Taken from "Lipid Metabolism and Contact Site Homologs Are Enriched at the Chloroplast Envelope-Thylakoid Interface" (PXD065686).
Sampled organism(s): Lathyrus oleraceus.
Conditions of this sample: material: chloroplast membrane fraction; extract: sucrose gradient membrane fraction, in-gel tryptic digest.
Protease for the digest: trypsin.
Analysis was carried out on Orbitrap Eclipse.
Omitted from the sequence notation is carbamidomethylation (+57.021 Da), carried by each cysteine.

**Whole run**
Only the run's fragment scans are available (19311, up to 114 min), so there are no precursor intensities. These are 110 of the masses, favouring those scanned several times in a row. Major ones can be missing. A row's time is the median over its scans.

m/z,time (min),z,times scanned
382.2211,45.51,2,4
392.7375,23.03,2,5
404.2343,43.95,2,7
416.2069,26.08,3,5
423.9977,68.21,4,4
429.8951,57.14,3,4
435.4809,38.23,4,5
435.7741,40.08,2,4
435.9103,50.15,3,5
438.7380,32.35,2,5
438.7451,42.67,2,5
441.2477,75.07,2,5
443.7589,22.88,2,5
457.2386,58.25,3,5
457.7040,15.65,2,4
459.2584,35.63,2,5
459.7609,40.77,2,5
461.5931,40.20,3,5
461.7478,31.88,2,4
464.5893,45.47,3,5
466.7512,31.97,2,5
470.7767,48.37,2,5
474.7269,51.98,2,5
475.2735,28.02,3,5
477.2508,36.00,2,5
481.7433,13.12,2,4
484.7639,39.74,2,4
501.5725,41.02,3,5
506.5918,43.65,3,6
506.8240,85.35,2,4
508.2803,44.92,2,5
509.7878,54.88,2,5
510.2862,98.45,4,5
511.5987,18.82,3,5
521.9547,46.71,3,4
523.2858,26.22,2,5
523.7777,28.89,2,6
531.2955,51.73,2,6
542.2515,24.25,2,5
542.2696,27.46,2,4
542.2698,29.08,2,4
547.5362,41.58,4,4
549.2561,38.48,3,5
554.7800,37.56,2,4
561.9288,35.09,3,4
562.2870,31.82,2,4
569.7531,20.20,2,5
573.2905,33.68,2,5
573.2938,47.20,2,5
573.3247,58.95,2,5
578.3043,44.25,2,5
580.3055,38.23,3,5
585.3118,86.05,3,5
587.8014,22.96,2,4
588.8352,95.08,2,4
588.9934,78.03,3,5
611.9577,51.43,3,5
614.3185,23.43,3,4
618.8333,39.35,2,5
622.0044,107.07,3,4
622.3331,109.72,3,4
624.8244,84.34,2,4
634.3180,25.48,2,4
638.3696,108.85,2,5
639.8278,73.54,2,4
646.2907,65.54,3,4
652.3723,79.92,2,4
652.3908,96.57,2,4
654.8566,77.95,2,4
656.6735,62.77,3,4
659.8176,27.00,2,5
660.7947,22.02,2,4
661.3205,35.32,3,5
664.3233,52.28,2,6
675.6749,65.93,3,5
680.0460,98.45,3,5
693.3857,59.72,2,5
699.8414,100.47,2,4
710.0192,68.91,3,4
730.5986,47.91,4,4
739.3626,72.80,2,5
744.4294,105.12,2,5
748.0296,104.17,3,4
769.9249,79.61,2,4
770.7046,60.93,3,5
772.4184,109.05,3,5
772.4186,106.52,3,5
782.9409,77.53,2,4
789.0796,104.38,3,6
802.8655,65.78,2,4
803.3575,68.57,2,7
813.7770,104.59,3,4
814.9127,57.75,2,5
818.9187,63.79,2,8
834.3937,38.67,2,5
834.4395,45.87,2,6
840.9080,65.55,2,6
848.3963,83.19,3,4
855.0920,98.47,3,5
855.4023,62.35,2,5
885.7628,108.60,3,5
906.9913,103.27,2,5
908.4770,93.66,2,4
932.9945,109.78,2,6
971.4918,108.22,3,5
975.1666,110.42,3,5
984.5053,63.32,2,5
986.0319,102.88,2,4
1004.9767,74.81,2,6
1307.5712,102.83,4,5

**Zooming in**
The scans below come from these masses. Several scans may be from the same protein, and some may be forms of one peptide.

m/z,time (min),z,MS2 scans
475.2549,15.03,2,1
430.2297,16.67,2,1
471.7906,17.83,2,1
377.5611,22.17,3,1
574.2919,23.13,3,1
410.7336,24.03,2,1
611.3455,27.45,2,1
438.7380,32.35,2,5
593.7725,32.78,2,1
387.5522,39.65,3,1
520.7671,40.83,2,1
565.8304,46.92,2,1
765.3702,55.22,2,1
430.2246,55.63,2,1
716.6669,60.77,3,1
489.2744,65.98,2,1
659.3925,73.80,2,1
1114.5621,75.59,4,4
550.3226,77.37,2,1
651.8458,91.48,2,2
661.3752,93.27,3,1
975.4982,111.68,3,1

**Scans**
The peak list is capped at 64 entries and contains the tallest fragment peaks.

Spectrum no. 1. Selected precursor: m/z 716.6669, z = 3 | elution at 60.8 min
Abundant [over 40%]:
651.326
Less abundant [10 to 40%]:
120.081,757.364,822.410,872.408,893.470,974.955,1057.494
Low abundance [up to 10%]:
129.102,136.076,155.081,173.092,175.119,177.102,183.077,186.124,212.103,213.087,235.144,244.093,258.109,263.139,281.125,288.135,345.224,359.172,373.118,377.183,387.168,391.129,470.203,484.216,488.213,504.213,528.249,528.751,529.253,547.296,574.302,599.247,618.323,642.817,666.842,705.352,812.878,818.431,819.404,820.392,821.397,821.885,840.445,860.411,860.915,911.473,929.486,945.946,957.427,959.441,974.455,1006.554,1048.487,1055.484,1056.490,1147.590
Peptide candidates:
- EAGFTEPDPRDDLSGTDVAR - high, 99%
Fragment ions:
651.326 y12^2
872.408 y16^2
974.955 y18^2+i
757.364 y14^2
120.081 imm F
974.455 y18^2
183.077 b2-H2O
821.885 y15^2
345.224 y3
173.092 a2
488.213 b5-H2O
175.119 y1
705.352 y7
945.946 y17^2
818.431 y8
642.817 y12-NH3^2
484.216 int(DPRD)
812.878 y15-H2O^2
387.168 b4-H2O
618.323 y6
377.183 int(AGFT)
1048.487 y10
213.087 int(PD)
258.109 b3

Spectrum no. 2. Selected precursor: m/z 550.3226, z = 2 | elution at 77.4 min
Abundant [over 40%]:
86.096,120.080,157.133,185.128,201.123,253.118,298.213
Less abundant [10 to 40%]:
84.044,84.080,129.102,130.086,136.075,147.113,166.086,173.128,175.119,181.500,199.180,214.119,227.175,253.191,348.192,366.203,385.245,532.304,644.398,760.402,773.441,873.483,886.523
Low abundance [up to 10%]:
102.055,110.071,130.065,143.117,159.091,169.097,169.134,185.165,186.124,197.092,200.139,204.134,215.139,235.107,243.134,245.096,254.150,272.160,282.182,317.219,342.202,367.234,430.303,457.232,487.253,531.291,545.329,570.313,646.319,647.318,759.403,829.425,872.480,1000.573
Peptide candidates:
- VNLEVDILGK - high, 99%
Fragment ions:
86.096 imm L/I
129.102 y1-H2O
644.398 y6
773.441 y7
214.119 b2
84.080 imm K-NH3
886.523 y8
147.113 y1
84.044 imm E-H2O
130.086 y1-NH3
204.134 y2
317.219 y3
197.092 b2-NH3
102.055 imm E
186.124 a2
1000.573 y9
545.329 y5
430.303 y4
342.202 int(LEV)
457.232 int(LEVD)

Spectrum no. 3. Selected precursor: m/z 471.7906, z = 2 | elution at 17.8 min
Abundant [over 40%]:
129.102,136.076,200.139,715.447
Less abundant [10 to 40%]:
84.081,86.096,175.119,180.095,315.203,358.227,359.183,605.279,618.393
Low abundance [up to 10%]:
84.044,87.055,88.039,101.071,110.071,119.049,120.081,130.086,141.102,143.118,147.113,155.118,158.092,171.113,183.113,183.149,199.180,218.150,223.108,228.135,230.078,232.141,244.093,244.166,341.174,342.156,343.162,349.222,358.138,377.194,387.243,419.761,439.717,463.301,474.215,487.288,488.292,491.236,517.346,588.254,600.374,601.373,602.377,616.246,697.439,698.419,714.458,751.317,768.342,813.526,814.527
Peptide candidates:
- NIPTTLKR - medium, 70%
Fragment ions:
715.447 y6
200.139 a2
86.096 imm L/I
358.227 y6^2
84.081 imm K-NH3
175.119 y1
618.393 y5
228.135 b2
517.346 y4
87.055 a1
601.373 y5-NH3
349.222 y6-H2O^2
698.419 y6-NH3
697.439 y6-H2O
158.092 y1-NH3

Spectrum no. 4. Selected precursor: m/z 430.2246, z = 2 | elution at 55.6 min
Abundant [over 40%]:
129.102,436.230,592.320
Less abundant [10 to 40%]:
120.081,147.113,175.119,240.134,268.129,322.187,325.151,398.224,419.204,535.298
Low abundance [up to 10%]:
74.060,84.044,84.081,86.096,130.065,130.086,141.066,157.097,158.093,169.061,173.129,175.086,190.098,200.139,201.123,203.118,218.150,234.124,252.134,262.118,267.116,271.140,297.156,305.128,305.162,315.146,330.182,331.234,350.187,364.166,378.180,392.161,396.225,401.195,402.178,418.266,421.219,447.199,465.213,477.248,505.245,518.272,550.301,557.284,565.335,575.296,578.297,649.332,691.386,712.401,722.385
Peptide candidates:
- [-17.0265]-QGVGVNFR - high, 99%
Fragment ions:
436.230 y3
592.320 y5
129.102 int(GV-CO)
240.134 a3
535.298 y4
325.151 b4
175.119 y1
268.129 b3
322.187 y2
419.204 y3-NH3
120.081 imm F
297.156 a4
575.296 y5-NH3
169.061 b2
305.162 y2-NH3
234.124 int(NF-CO)
157.097 int(GV)
158.093 y1-NH3
271.140 int(GVN)
421.219 precursor-H2O^2
691.386 y6
262.118 int(NF)
518.272 y4-NH3
141.066 a2
84.044 a1

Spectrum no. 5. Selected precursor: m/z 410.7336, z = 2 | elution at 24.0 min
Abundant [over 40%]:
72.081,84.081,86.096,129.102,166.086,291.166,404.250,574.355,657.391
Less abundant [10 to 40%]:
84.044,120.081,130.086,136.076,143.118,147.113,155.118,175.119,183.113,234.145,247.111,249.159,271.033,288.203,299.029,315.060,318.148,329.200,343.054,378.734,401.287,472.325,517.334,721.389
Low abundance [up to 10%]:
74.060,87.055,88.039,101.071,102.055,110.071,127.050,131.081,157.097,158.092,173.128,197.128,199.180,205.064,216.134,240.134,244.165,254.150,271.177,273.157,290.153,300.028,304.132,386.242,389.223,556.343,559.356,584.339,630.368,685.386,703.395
Peptide candidates:
- VM[+15.9949]GILGSK - high, 99%
Fragment ions:
574.355 y6
86.096 imm L/I
72.081 imm V
404.250 y4
291.166 y3
657.391 y7-CH4SO
129.102 y1-H2O
84.081 imm K-NH3
147.113 y1
721.389 y7
378.734 precursor-CH4SO^2
183.113 b2-CH4SO
130.086 y1-NH3
234.145 y2
318.148 int(M[+15.9949]GI)
247.111 b2
517.334 y5
216.134 y2-H2O
304.132 b3
240.134 b3-CH4SO
556.343 y6-H2O
386.242 y4-H2O
273.157 y3-H2O

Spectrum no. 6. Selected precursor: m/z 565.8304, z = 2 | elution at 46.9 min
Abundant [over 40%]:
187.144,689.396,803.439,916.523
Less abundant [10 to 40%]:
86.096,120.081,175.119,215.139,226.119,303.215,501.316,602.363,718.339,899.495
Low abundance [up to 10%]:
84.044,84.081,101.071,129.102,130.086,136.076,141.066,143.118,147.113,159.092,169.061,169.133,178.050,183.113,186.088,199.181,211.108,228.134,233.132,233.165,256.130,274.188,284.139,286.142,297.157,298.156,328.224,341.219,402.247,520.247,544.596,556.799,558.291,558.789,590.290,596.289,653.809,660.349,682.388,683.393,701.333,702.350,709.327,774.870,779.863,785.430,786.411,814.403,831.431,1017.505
Peptide candidates:
- TLLNSTVQVR - high, 99%
Fragment ions:
187.144 a2
803.439 y7
916.523 y8
689.396 y6
215.139 b2
602.363 y5
86.096 imm L/I
501.316 y4
175.119 y1
899.495 y8-NH3
786.411 y7-NH3
402.247 y3
228.134 int(LN)
785.430 y7-H2O
328.224 b3
341.219 int(LLN)
274.188 y2
101.071 imm Q
84.044 imm Q-NH3

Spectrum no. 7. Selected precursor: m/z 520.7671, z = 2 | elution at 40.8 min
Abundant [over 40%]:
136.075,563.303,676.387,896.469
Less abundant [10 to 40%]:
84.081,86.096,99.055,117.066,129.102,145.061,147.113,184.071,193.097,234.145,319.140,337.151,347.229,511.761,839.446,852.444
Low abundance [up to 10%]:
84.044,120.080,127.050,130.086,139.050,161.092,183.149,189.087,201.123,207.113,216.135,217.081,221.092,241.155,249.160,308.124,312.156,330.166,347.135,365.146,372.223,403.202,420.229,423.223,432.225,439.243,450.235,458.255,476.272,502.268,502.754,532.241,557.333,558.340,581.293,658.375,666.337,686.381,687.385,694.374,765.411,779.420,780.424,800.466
Peptide candidates:
- GSGYLSEISK - high, 99%
Fragment ions:
676.387 y6
563.303 y5
136.075 imm Y
896.469 y8
511.761 precursor-H2O^2
193.097 int(GY-CO)
234.145 y2
337.151 a4
86.096 imm L/I
839.446 y7
184.071 b3-H2O
129.102 y1-H2O
347.229 y3
117.066 a2
147.113 y1
145.061 b2
84.081 imm K-NH3
330.166 int(LSE)
476.272 y4
365.146 b4
130.086 y1-NH3
127.050 b2-H2O
84.044 imm E-H2O
312.156 int(LSE-H2O)
420.229 y7^2
189.087 int(SE-CO)
201.123 int(LS)
308.124 int(SGY)
658.375 y6-H2O
221.092 int(GY)
216.135 y2-H2O
347.135 b4-H2O
217.081 int(SE)

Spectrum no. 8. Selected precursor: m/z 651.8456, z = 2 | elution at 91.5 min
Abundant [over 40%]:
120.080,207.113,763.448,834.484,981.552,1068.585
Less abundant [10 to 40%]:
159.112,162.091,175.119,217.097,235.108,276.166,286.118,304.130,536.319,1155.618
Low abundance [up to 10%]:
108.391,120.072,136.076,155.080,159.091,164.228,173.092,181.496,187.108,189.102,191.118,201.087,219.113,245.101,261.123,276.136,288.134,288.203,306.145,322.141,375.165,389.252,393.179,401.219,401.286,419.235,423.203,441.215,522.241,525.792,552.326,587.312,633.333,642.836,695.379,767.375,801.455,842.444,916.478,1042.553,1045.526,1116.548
Peptide candidates:
- FSSFALNFITR - high, 99%
Fragment ions:
834.484 y7
763.448 y6
120.080 imm F
1068.585 y9
207.113 a2
981.552 y8
304.130 b3-H2O
235.108 b2
536.319 y4
1155.618 y10
175.119 y1
217.097 b2-H2O
276.166 y2
288.134 int(SFA-H2O)
525.792 y9-H2O^2
389.252 y3
642.836 precursor-H2O^2
306.145 int(SFA)
322.141 b3
393.179 int(SSFA)
633.333 y5-NH3
219.113 int(FA)
522.241 b5-H2O
767.375 b7
191.118 int(FA-CO)

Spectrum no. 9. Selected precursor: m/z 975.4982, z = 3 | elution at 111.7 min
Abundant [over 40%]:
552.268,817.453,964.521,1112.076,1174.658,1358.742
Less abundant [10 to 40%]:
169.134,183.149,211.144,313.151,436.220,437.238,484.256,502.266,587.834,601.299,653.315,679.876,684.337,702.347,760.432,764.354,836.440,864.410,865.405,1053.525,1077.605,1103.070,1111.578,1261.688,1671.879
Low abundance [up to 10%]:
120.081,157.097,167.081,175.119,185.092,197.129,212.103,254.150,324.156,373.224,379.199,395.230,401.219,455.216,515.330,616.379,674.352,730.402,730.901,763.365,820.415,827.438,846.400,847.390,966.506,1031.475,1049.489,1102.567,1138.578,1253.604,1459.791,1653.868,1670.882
Peptide candidates:
- EAPVGFTPPELDPN[+0.9840]TPSPIFGGSTGGLLR - fairly high, 85%
- EAPVGFTPPELDPNTPSPIFGGSTGGLLR with an M+1 precursor - very low, 10%
Fragment ions (first sequence):
964.521 y10
552.268 int(PPELD)
1358.742 y14
817.453 y9
1112.076 y22^2
1174.658 y12
587.834 y12^2
1103.070 y22-H2O^2
702.347 b7
183.149 int(PI-CO)
760.432 y8
679.876 y14^2
836.440 y17^2
684.337 b7-H2O
169.134 int(PV-CO)
1261.688 y13
601.299 b6
502.266 int(PVGFT)
1671.879 y17
1077.605 y11
211.144 int(PI)
437.238 int(PPEL)
436.220 b5-H2O
455.216 int(PELD)
827.438 y17-H2O^2
254.150 int(PVG)
515.330 y5
175.119 y1
616.379 y6
401.219 int(PVGF)
1253.604 b12
395.230 int(PSPI)
324.156 int(PPE)
197.129 int(PV)
1138.578 b11
674.352 a7
185.092 int(PS)
1459.791 y15
730.901 y15^2+i
730.402 y15^2
157.097 int(VG)
379.199 b4-H2O
1653.868 y17-H2O
120.081 imm F
167.081 int(PS-H2O)

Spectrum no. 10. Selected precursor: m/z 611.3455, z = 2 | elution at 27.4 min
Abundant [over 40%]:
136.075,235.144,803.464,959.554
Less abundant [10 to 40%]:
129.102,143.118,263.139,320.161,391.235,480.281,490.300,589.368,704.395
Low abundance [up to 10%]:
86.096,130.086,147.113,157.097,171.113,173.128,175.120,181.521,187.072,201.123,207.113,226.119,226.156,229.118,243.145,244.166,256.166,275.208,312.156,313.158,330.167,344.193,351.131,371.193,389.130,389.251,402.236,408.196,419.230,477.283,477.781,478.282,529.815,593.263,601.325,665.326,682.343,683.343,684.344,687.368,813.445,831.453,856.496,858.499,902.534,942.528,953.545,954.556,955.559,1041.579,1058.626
Peptide candidates:
- YVGVVDVTNKK - high, 99%
Fragment ions:
959.554 y9
235.144 a2
136.075 imm Y
803.464 y7
263.139 b2
704.395 y6
320.161 b3
480.281 y9^2
129.102 y1-H2O
391.235 a4
490.300 y4
589.368 y5
529.815 y10^2
173.128 int(VT-CO)
902.534 y8
402.236 y7^2
389.251 y3
419.230 b4
942.528 y9-NH3
147.113 y1
201.123 int(VT)
275.208 y2
256.166 int(VGV)
344.193 int(TNK)
243.145 int(NK)
371.193 int(GVVD)
687.368 y6-NH3
130.086 y1-NH3
157.097 int(VG)
1058.626 y10

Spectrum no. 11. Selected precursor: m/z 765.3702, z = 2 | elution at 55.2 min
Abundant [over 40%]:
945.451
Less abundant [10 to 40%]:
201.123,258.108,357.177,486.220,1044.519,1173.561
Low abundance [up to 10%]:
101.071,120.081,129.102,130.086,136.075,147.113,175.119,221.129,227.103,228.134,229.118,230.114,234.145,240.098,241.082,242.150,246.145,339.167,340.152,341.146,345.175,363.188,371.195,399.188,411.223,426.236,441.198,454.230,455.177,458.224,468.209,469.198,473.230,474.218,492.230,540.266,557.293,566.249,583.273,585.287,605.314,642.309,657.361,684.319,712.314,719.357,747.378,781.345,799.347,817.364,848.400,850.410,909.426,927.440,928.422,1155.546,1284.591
Peptide candidates:
- DLQEVPENIEESK - high, 99%
Fragment ions:
945.451 y8
486.220 b4
201.123 a2
357.177 b3
1044.519 y9
258.108 int(QE)
1173.561 y10
229.118 b2
642.309 y11-H2O^2
473.230 y8^2
492.230 y4
712.314 int(PENIEE)
719.357 y6
583.273 int(PENIE)
341.146 int(PEN)
339.167 b3-H2O
585.287 b5
101.071 imm Q
927.440 y8-H2O
129.102 y1-H2O
848.400 y7
234.145 y2
454.230 int(QEVP)
458.224 a4
1155.546 y10-H2O
340.152 b3-NH3
605.314 y5
468.209 b4-H2O
240.098 int(QE-H2O)
557.293 a5
242.150 int(LQ)
469.198 b4-NH3
474.218 y4-H2O
230.114 int(QE-CO)
1284.591 y11-NH3
227.103 int(PE)
147.113 y1
345.175 y3-H2O
363.188 y3
928.422 y8-NH3
371.195 int(LQE)
130.086 y1-NH3
228.134 int(NI)

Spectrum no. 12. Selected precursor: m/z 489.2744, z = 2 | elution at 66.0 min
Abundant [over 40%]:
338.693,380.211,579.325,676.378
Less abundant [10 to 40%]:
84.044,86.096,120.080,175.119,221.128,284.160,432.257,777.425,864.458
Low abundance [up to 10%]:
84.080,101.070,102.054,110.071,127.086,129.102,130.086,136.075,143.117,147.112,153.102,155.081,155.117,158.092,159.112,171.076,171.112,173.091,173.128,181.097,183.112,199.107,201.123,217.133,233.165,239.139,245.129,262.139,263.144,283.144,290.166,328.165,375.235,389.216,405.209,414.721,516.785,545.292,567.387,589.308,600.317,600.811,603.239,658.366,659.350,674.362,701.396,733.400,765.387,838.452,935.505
Peptide candidates:
- LSTPFGSLR - high, 99%
Fragment ions:
676.378 y6
338.693 y6^2
579.325 y5
380.211 y7-H2O^2
432.257 y4
86.096 imm L/I
120.080 imm F
777.425 y7
864.458 y8
284.160 b3-H2O
175.119 y1
183.112 b2-H2O
217.133 int(PF-CO)
389.216 y7^2
173.128 a2
201.123 b2
171.112 int(TP-CO)
659.350 y6-NH3
245.129 int(PF)
181.097 int(TP-H2O)
375.235 y3
290.166 y5^2
658.366 y6-H2O
158.092 y1-NH3
199.107 int(TP)

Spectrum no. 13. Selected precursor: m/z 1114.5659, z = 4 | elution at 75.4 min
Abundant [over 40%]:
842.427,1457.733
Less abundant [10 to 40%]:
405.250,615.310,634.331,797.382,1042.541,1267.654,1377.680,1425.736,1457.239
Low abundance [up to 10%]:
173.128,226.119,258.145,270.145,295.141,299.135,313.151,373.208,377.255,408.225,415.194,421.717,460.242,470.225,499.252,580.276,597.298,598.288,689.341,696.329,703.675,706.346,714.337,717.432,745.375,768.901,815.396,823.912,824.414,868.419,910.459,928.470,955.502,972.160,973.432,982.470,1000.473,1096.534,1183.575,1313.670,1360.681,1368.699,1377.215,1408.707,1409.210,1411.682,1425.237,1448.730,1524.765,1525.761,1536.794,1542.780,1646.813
Peptide candidates: not identified

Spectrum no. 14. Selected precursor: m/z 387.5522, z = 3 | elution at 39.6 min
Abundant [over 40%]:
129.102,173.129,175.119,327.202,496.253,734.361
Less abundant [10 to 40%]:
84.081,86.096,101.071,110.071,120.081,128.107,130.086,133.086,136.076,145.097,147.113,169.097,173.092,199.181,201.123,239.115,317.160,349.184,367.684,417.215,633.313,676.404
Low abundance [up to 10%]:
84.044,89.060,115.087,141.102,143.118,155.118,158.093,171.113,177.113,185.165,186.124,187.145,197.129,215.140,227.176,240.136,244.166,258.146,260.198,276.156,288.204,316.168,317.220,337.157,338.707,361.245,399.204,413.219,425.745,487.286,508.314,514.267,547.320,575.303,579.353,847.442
Peptide candidates:
- TVLLTHFSSR - high, 99%
Fragment ions:
173.129 a2
496.253 y4
734.361 y6
175.119 y1
317.160 y5^2
86.096 imm L/I
199.181 int(LL-CO)
633.313 y5
120.081 imm F
110.071 imm H
367.684 y6^2
349.184 y3
239.115 int(TH)
201.123 b2
847.442 y7
227.176 int(LL)
158.093 y1-NH3
187.145 int(LT-CO)
215.140 int(LT)
197.129 int(LT-H2O)

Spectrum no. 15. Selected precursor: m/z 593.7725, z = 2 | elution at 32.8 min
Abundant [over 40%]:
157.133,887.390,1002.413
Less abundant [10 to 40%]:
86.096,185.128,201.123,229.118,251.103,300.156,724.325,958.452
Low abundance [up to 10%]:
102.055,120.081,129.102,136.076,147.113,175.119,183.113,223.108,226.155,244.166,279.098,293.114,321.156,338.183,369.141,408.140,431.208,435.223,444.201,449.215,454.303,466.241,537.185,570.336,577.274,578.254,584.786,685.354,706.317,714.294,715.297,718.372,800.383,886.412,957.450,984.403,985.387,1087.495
Peptide candidates:
- AIDYEEQYR - high, 99%
Fragment ions:
1002.413 y7
157.133 a2
887.390 y6
724.325 y5
300.156 b3
201.123 int(ID-CO)
86.096 imm L/I
229.118 int(ID)
185.128 b2
251.103 int(DY-CO)
466.241 y3
175.119 y1
136.076 imm Y
338.183 y2
984.403 y7-H2O
985.387 y7-NH3
408.140 int(DYE)
706.317 y5-H2O
279.098 int(DY)
321.156 y2-NH3
449.215 y3-NH3
577.274 y4-H2O
444.201 y6^2
537.185 int(DYEE)
293.114 int(YE)
102.055 imm E
578.254 y4-NH3

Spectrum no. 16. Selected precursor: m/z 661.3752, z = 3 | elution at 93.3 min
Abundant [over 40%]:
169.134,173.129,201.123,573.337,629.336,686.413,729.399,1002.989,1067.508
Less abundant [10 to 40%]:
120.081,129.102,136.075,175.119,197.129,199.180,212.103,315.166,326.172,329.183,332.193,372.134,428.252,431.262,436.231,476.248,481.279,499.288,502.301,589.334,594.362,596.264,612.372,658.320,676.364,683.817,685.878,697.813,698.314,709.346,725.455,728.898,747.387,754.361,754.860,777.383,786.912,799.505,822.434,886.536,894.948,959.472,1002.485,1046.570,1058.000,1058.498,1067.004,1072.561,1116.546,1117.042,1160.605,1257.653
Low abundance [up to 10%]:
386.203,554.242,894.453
Peptide candidates:
- LSQVAIIPNCSILAAVGQK - high, 99%
Fragment ions:
173.129 a2
629.336 y12^2
201.123 b2
573.337 y6
612.372 b6
886.536 y9
499.288 b5
332.193 y3
685.878 y13^2
799.505 y8
502.301 y5
212.103 int(PN)
1257.653 y12
1046.570 y10
1160.605 y11
431.262 y4
725.455 b7
329.183 b3
372.134 int(PNC)
129.102 y1-H2O
594.362 b6-H2O
481.279 b5-H2O
428.252 b4
315.166 y3-NH3
386.203 int(SQVA)

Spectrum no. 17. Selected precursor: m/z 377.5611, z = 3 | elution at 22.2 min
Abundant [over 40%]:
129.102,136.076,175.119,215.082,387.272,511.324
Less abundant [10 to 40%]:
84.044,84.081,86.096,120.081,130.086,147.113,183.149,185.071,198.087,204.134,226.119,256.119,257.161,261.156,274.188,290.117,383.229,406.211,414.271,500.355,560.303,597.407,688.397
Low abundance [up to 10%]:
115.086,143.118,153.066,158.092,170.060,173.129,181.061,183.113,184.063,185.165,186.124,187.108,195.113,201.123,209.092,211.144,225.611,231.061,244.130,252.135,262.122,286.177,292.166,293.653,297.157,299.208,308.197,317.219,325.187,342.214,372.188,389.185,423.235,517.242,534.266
Peptide candidates:
- YKNQPLIVR - high, 98%
Fragment ions:
387.272 y3
136.076 imm Y
175.119 y1
84.081 imm K-NH3
86.096 imm L/I
274.188 y2
500.355 y4
406.211 b3
597.407 y5
257.161 y2-NH3
84.044 imm Q-NH3
389.185 b3-NH3
158.092 y1-NH3
292.166 b2
517.242 b4-NH3
299.208 y5^2
534.266 b4

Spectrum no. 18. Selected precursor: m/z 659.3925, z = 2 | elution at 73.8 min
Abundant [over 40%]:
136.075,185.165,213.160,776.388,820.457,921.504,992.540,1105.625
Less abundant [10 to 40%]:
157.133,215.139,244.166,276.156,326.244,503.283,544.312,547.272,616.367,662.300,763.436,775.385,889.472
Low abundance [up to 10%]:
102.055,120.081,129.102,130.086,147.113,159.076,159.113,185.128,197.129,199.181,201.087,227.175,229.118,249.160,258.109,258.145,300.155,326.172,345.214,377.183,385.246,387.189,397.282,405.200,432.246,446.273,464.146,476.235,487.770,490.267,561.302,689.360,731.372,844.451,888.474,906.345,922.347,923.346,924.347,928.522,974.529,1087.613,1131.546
Peptide candidates:
- VIIATGFIASTPK - high, 99%
Fragment ions:
185.165 a2
992.540 y10
1105.625 y11
921.504 y9
213.160 b2
820.457 y8
326.244 b3
244.166 y2
616.367 y6
503.283 y5
544.312 y11-H2O^2
763.436 y7
157.133 int(IA-CO)
974.529 y10-H2O
345.214 y3
199.181 int(II-CO)
129.102 y1-H2O
185.128 int(IA)
1087.613 y11-H2O
432.246 y4
397.282 b4
487.770 y10-H2O^2
120.081 imm F
147.113 y1
227.175 int(II)
377.183 int(ATGF)
130.086 y1-NH3
159.076 int(TG)
Probably co-isolated: EITCSDSEYILDAAEEK (3+, m/z 658.29): y2 276.156, y3 405.200, y4 476.235, y5 547.272, y6 662.300, y7 775.385, y8 888.474, b8 922.347

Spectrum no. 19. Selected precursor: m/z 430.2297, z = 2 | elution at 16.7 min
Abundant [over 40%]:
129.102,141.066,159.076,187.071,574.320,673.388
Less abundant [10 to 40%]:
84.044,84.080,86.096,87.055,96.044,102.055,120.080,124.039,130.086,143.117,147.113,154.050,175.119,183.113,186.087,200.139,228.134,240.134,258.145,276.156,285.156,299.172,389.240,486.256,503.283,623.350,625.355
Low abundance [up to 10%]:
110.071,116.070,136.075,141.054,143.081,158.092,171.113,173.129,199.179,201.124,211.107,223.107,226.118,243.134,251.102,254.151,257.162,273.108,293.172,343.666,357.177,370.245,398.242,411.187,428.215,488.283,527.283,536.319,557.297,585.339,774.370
Peptide candidates:
- GEVANLEK - high, 99%
Fragment ions:
159.076 a2
574.320 y5
673.388 y6
187.071 b2
129.102 y1-H2O
84.080 imm K-NH3
86.096 imm L/I
285.156 int(VAN)
276.156 y2
84.044 imm E-H2O
147.113 y1
503.283 y4
389.240 y3
258.145 a3
102.055 imm E
130.086 y1-NH3
186.087 int(AN)
299.172 int(ANL)
143.117 int(VA-CO)
87.055 imm N
486.256 y4-NH3
228.134 int(NL)
200.139 int(NL-CO)
398.242 int(VANL)
428.215 int(ANLE)
243.134 int(LE)
557.297 y5-NH3
171.113 int(VA)
357.177 b4
158.092 int(AN-CO)

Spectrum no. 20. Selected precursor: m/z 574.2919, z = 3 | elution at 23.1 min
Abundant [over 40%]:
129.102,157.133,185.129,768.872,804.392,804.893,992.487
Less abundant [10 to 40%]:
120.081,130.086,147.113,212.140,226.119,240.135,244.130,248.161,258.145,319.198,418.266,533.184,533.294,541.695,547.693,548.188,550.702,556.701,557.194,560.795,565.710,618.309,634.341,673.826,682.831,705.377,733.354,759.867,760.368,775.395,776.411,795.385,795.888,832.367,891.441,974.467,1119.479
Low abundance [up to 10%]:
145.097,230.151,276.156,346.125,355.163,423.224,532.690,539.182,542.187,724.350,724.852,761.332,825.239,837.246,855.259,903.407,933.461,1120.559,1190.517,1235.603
Peptide candidates:
- IAATEDKTDAATDVATK - high, 99%
Fragment ions:
768.872 y15^2
804.893 y16^2+i
804.392 y16^2
157.133 a2
129.102 y1-H2O
185.129 b2
992.487 y10
733.354 y14^2
147.113 y1
248.161 y2
776.411 y8
891.441 y9
319.198 y3
760.368 y15-H2O^2+i
795.888 y16-H2O^2+i
634.341 y6
759.867 y15-H2O^2
418.266 y4
705.377 y7
130.086 y1-NH3
795.385 y16-H2O^2
244.130 int(DK)
258.145 y5-H2O^2
533.294 y5
682.831 y13^2
618.309 y12^2
560.795 y11^2
673.826 y13-H2O^2
1235.603 y12
230.151 y2-H2O
346.125 int(TED)
724.852 y14-H2O^2+i
724.350 y14-H2O^2

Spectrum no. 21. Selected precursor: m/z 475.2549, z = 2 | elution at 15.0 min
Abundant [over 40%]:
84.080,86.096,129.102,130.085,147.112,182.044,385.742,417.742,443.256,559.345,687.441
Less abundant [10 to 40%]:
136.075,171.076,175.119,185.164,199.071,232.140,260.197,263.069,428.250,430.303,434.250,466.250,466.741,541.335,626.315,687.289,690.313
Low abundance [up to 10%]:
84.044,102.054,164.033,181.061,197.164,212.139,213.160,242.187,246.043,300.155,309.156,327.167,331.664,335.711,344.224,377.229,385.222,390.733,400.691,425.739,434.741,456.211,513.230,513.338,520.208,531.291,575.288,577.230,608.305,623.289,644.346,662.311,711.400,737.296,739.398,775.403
Peptide candidates:
- DM[+15.9949]KEGIIK - high, 99%
Fragment ions:
443.256 precursor-CH4SO^2
147.112 y1
129.102 y1-H2O
687.441 y6
130.085 y1-NH3
417.742 y7^2
86.096 imm L/I
84.080 imm K-NH3
559.345 y5
385.742 y7-CH4SO^2
260.197 y2
199.071 b2-CH4SO
541.335 y5-H2O
430.303 y4
690.313 b6
428.250 int(KEGI)
626.315 b6-CH4SO
263.069 b2
466.741 precursor-NH3^2
466.250 precursor-H2O^2
739.398 b7-CH4SO
344.224 y6^2
300.155 int(EGI)
242.187 y2-H2O
456.211 b4-CH4SO
84.044 imm E-H2O
513.230 b5-CH4SO
335.711 y6-NH3^2
577.230 b5
102.054 imm E
520.208 b4
327.167 b3-CH4SO

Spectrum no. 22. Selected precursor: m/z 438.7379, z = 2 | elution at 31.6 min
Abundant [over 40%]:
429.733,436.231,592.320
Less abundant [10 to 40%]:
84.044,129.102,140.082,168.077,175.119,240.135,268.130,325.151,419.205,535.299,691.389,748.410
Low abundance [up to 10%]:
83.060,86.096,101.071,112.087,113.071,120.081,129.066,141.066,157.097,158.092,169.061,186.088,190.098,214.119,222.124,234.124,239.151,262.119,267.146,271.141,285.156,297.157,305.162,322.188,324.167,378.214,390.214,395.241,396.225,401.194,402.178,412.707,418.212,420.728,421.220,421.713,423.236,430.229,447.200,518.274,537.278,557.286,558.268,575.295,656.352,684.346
Relative to scan 4, this peptide measures about 17.03 Da heavier. The peaks in common include that scan's y1, y2, y3, y4, y5 and y6. Moved by the same mass: scan 4's b2 to 186.088, b3 to 285.156.
Peptide candidates:
- QGVGVNFR - high, 99%
Fragment ions:
592.320 y5
429.733 precursor-H2O^2
436.231 y3
168.077 b2-H2O
691.389 y6
535.299 y4
748.410 y7
129.102 int(GV-CO)
175.119 y1
268.130 b3-NH3
84.044 imm Q-NH3
325.151 b4-NH3
419.205 y3-NH3
322.188 y2
186.088 b2
169.061 b2-NH3
158.092 a2
267.146 b3-H2O
305.162 y2-NH3
285.156 b3
575.295 y5-NH3
101.071 a1
537.278 b6-H2O
234.124 int(NF-CO)
324.167 b4-H2O
120.081 imm F
271.141 int(GVN)
423.236 b5-H2O
157.097 int(GV)
430.229 precursor-NH3^2
262.119 int(NF)
418.212 int(GVNF)
684.346 b7-H2O
214.119 int(VN)
518.274 y4-NH3
112.087 imm R-NH3

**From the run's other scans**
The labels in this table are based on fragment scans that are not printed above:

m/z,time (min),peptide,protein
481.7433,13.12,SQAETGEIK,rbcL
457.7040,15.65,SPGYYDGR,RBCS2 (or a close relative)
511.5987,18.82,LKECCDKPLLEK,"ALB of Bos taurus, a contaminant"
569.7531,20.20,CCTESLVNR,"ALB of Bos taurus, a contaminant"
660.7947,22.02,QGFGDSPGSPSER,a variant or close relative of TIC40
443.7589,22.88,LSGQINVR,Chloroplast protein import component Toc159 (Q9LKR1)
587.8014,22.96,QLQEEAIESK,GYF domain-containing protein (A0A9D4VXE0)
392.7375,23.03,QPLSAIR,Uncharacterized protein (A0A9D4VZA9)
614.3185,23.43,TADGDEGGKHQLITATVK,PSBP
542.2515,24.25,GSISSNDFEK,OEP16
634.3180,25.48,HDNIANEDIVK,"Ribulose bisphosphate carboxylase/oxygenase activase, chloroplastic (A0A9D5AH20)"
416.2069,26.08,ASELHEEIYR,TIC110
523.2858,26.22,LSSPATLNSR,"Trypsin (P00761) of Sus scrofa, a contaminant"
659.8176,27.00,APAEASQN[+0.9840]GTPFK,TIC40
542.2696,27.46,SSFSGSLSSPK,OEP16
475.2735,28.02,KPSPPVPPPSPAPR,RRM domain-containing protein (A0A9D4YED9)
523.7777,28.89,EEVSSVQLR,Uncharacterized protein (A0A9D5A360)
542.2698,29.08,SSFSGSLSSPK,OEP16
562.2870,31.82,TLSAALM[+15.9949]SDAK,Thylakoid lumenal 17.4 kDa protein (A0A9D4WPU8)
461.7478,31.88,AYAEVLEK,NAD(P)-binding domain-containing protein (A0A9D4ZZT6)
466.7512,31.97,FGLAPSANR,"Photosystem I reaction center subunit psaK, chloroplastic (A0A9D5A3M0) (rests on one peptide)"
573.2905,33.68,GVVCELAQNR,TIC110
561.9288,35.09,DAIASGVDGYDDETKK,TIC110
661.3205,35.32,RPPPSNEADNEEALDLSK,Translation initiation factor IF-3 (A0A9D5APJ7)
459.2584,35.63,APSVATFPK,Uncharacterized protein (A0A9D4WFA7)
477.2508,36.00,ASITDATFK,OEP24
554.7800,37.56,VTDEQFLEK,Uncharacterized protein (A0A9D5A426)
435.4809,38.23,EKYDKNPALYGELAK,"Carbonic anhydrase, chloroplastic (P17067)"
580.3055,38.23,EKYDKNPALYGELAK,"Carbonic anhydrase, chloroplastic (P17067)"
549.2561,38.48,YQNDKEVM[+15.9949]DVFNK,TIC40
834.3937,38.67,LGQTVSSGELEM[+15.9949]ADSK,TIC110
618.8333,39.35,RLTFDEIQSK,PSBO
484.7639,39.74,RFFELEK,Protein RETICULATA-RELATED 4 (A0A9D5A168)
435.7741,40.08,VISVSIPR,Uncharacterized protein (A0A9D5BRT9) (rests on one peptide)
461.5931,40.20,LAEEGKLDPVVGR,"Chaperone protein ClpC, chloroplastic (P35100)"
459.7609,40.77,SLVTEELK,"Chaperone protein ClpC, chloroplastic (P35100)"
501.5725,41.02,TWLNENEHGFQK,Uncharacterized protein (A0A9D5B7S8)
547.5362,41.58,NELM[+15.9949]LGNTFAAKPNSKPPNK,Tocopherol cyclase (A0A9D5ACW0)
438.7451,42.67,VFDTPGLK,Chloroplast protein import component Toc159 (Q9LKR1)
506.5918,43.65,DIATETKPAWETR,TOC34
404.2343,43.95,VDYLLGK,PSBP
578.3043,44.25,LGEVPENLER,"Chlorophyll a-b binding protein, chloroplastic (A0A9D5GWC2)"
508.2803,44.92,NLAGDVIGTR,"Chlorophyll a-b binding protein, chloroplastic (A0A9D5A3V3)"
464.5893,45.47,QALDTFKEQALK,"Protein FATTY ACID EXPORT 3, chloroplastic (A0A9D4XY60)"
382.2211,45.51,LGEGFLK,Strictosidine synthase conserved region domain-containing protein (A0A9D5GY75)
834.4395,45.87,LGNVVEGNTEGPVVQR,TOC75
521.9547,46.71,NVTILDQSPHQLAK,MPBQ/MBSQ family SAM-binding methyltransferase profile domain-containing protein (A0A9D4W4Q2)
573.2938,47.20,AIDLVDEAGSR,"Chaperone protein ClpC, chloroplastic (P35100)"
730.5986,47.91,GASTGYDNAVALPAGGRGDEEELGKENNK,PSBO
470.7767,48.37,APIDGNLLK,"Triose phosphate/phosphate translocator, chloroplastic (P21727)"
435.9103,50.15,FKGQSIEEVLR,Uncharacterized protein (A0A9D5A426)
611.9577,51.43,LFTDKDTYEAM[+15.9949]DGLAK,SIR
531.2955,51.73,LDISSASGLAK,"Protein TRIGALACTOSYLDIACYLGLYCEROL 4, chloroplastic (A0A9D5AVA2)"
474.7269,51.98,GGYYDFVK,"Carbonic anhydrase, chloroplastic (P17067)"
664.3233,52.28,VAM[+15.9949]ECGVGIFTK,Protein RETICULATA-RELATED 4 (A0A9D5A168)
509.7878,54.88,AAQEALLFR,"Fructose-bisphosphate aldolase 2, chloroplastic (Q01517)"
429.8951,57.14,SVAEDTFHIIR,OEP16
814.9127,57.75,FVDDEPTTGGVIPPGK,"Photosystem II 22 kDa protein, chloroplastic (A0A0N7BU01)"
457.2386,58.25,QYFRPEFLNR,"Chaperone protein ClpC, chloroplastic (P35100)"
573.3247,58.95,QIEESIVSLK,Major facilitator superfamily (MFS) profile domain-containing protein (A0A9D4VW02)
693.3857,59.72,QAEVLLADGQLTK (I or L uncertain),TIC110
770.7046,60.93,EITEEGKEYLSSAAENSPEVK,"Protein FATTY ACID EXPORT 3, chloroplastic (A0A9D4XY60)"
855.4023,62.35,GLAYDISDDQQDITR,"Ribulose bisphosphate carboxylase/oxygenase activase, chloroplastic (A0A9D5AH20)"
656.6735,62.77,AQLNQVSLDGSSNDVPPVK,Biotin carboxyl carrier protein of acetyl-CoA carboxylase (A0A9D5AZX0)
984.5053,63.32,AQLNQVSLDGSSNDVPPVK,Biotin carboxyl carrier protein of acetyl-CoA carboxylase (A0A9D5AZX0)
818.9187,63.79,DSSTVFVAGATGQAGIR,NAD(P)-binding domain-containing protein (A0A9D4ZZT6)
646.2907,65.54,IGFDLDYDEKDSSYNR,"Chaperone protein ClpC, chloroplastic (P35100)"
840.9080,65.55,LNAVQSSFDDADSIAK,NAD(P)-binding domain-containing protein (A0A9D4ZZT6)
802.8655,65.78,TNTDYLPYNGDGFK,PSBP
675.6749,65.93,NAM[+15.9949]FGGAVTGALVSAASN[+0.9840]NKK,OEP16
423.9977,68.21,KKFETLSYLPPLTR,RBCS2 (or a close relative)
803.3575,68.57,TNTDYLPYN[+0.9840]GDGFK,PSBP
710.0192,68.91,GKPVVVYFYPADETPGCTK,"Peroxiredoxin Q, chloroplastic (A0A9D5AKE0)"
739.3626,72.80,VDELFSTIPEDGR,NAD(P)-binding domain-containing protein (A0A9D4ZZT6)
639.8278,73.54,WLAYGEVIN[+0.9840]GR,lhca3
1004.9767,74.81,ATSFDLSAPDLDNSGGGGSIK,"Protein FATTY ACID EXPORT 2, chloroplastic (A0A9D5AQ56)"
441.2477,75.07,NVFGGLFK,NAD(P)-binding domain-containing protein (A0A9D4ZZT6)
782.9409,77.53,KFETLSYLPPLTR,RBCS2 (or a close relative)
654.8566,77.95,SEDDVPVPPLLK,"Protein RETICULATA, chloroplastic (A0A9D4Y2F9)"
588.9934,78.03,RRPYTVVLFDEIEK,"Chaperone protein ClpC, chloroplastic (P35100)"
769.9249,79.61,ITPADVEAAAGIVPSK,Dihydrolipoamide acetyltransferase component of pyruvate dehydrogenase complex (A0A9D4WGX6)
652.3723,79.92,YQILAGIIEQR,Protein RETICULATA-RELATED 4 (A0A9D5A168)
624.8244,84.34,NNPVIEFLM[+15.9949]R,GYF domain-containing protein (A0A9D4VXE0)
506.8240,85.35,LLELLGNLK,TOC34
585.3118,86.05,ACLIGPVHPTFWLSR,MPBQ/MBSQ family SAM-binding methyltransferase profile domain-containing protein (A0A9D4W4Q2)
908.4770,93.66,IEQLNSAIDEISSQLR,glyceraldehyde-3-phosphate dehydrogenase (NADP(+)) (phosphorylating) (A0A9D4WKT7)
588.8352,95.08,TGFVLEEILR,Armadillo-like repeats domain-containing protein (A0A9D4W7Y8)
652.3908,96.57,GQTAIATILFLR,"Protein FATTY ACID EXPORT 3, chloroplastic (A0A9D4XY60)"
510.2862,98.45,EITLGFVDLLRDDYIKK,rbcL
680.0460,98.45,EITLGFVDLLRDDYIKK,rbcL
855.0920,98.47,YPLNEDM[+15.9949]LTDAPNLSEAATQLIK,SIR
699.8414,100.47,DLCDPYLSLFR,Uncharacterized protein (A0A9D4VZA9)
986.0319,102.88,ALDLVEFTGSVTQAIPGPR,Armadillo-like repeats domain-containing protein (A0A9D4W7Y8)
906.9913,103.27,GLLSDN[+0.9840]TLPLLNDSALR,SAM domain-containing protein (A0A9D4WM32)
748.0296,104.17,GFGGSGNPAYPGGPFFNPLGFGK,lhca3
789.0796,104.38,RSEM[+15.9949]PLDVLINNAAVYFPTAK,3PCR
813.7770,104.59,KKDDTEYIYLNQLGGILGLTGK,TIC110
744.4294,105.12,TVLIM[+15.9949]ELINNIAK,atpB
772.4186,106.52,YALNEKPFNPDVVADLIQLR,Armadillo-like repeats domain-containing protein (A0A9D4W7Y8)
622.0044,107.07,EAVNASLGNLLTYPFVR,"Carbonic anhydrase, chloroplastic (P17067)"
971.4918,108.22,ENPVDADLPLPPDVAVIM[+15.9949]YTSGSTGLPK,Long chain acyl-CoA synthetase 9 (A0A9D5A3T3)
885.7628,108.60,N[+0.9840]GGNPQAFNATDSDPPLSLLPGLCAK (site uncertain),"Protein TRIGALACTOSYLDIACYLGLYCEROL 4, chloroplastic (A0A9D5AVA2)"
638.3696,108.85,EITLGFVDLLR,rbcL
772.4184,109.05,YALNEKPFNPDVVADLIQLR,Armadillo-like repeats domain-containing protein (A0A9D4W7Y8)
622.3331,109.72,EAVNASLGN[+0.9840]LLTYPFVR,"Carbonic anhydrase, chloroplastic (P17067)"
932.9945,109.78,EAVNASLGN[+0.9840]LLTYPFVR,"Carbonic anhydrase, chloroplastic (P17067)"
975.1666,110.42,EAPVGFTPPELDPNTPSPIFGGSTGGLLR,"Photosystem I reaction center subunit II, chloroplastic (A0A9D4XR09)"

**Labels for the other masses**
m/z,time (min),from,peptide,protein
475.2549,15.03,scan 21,DM[+15.9949]KEGIIK,Transmembrane protein (A0A9D4WQU3)
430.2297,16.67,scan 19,GEVANLEK,Bifunctional aspartokinase/homoserine dehydrogenase 1 (A0A9D4ZWH6)
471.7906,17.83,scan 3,NIPTTLKR (uncertain),"Bifunctional aspartokinase/homoserine dehydrogenase 1 (A0A9D4ZWH6), if the peptide is right"
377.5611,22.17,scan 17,YKNQPLIVR,Bifunctional aspartokinase/homoserine dehydrogenase 1 (A0A9D4ZWH6)
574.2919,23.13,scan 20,IAATEDKTDAATDVATK,"Photosystem I reaction center subunit II, chloroplastic (A0A9D4XR09)"
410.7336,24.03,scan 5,VM[+15.9949]GILGSK,Bifunctional aspartokinase/homoserine dehydrogenase 1 (A0A9D4ZWH6)
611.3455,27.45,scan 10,YVGVVDVTNKK,Bifunctional aspartokinase/homoserine dehydrogenase 1 (A0A9D4ZWH6)
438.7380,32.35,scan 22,QGVGVNFR,"Photosystem I reaction center subunit II, chloroplastic (A0A9D4XR09)"
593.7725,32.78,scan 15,AIDYEEQYR,Mitochondrial 3'-tRNA processing endonuclease Trz2 (A0A9D4YBZ9)
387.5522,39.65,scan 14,TVLLTHFSSR,Mitochondrial 3'-tRNA processing endonuclease Trz2 (A0A9D4YBZ9)
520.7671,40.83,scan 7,GSGYLSEISK,Mitochondrial 3'-tRNA processing endonuclease Trz2 (A0A9D4YBZ9)
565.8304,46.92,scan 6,TLLNSTVQVR,Ribosome maturation factor RimP N-terminal domain-containing protein (A0A9D4WMS0)
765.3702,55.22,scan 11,DLQEVPENIEESK,Uncharacterized protein (A0A9D5BLN9)
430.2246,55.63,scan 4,[-17.0265]-QGVGVNFR,"Photosystem I reaction center subunit II, chloroplastic (A0A9D4XR09)"
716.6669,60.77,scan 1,EAGFTEPDPRDDLSGTDVAR,Bifunctional aspartokinase/homoserine dehydrogenase 1 (A0A9D4ZWH6)
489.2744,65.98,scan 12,LSTPFGSLR,Ribosome maturation factor RimP N-terminal domain-containing protein (A0A9D4WMS0)
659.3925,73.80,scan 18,VIIATGFIASTPK,Bifunctional aspartokinase/homoserine dehydrogenase 1 (A0A9D4ZWH6)
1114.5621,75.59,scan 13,not assigned,-
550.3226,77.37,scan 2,VNLEVDILGK,Riboflavin synthase (A0A9D4X545)
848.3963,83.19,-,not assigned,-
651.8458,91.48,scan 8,FSSFALNFITR,Transmembrane protein (A0A9D4WQU3)
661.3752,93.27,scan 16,LSQVAIIPNCSILAAVGQK,Bifunctional aspartokinase/homoserine dehydrogenase 1 (A0A9D4ZWH6)
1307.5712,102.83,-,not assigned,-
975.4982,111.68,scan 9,EAPVGFTPPELDPN[+0.9840]TPSPIFGGSTGGLLR,"Photosystem I reaction center subunit II, chloroplastic (A0A9D4XR09)"

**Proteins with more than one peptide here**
- Scans 1, 5, 10, 16, 17, 18 and 19: 7 peptides of Bifunctional aspartokinase/homoserine dehydrogenase 1 (KIW84_071920, A0A9D4ZWH6). These scans cover residues 269-281, 479-497, 593-600, 622-629, 756-775, 839-849 and 880-888 of its 916 residues. Scan 3 may belong here too.
- Scans 4, 9, 20 and 22: 3 peptides of Photosystem I reaction center subunit II, chloroplastic (KIW84_046436, A0A9D4XR09). These scans cover residues 43-88 and 178-185 of its 220 residues.
- Scans 6 and 12: 2 peptides of Ribosome maturation factor RimP N-terminal domain-containing protein (KIW84_052471, A0A9D4WMS0). These scans cover residues 166-175 and 304-312 of its 320 residues.
- Scans 7, 14 and 15: 3 peptides of Mitochondrial 3'-tRNA processing endonuclease Trz2 (KIW84_020900, A0A9D4YBZ9). These scans cover residues 53-71 and 318-327 of its 360 residues.
- Scans 8 and 21: 2 peptides of Transmembrane protein (KIW84_052098, A0A9D4WQU3). These scans cover residues 207-214 and 228-238 of its 242 residues.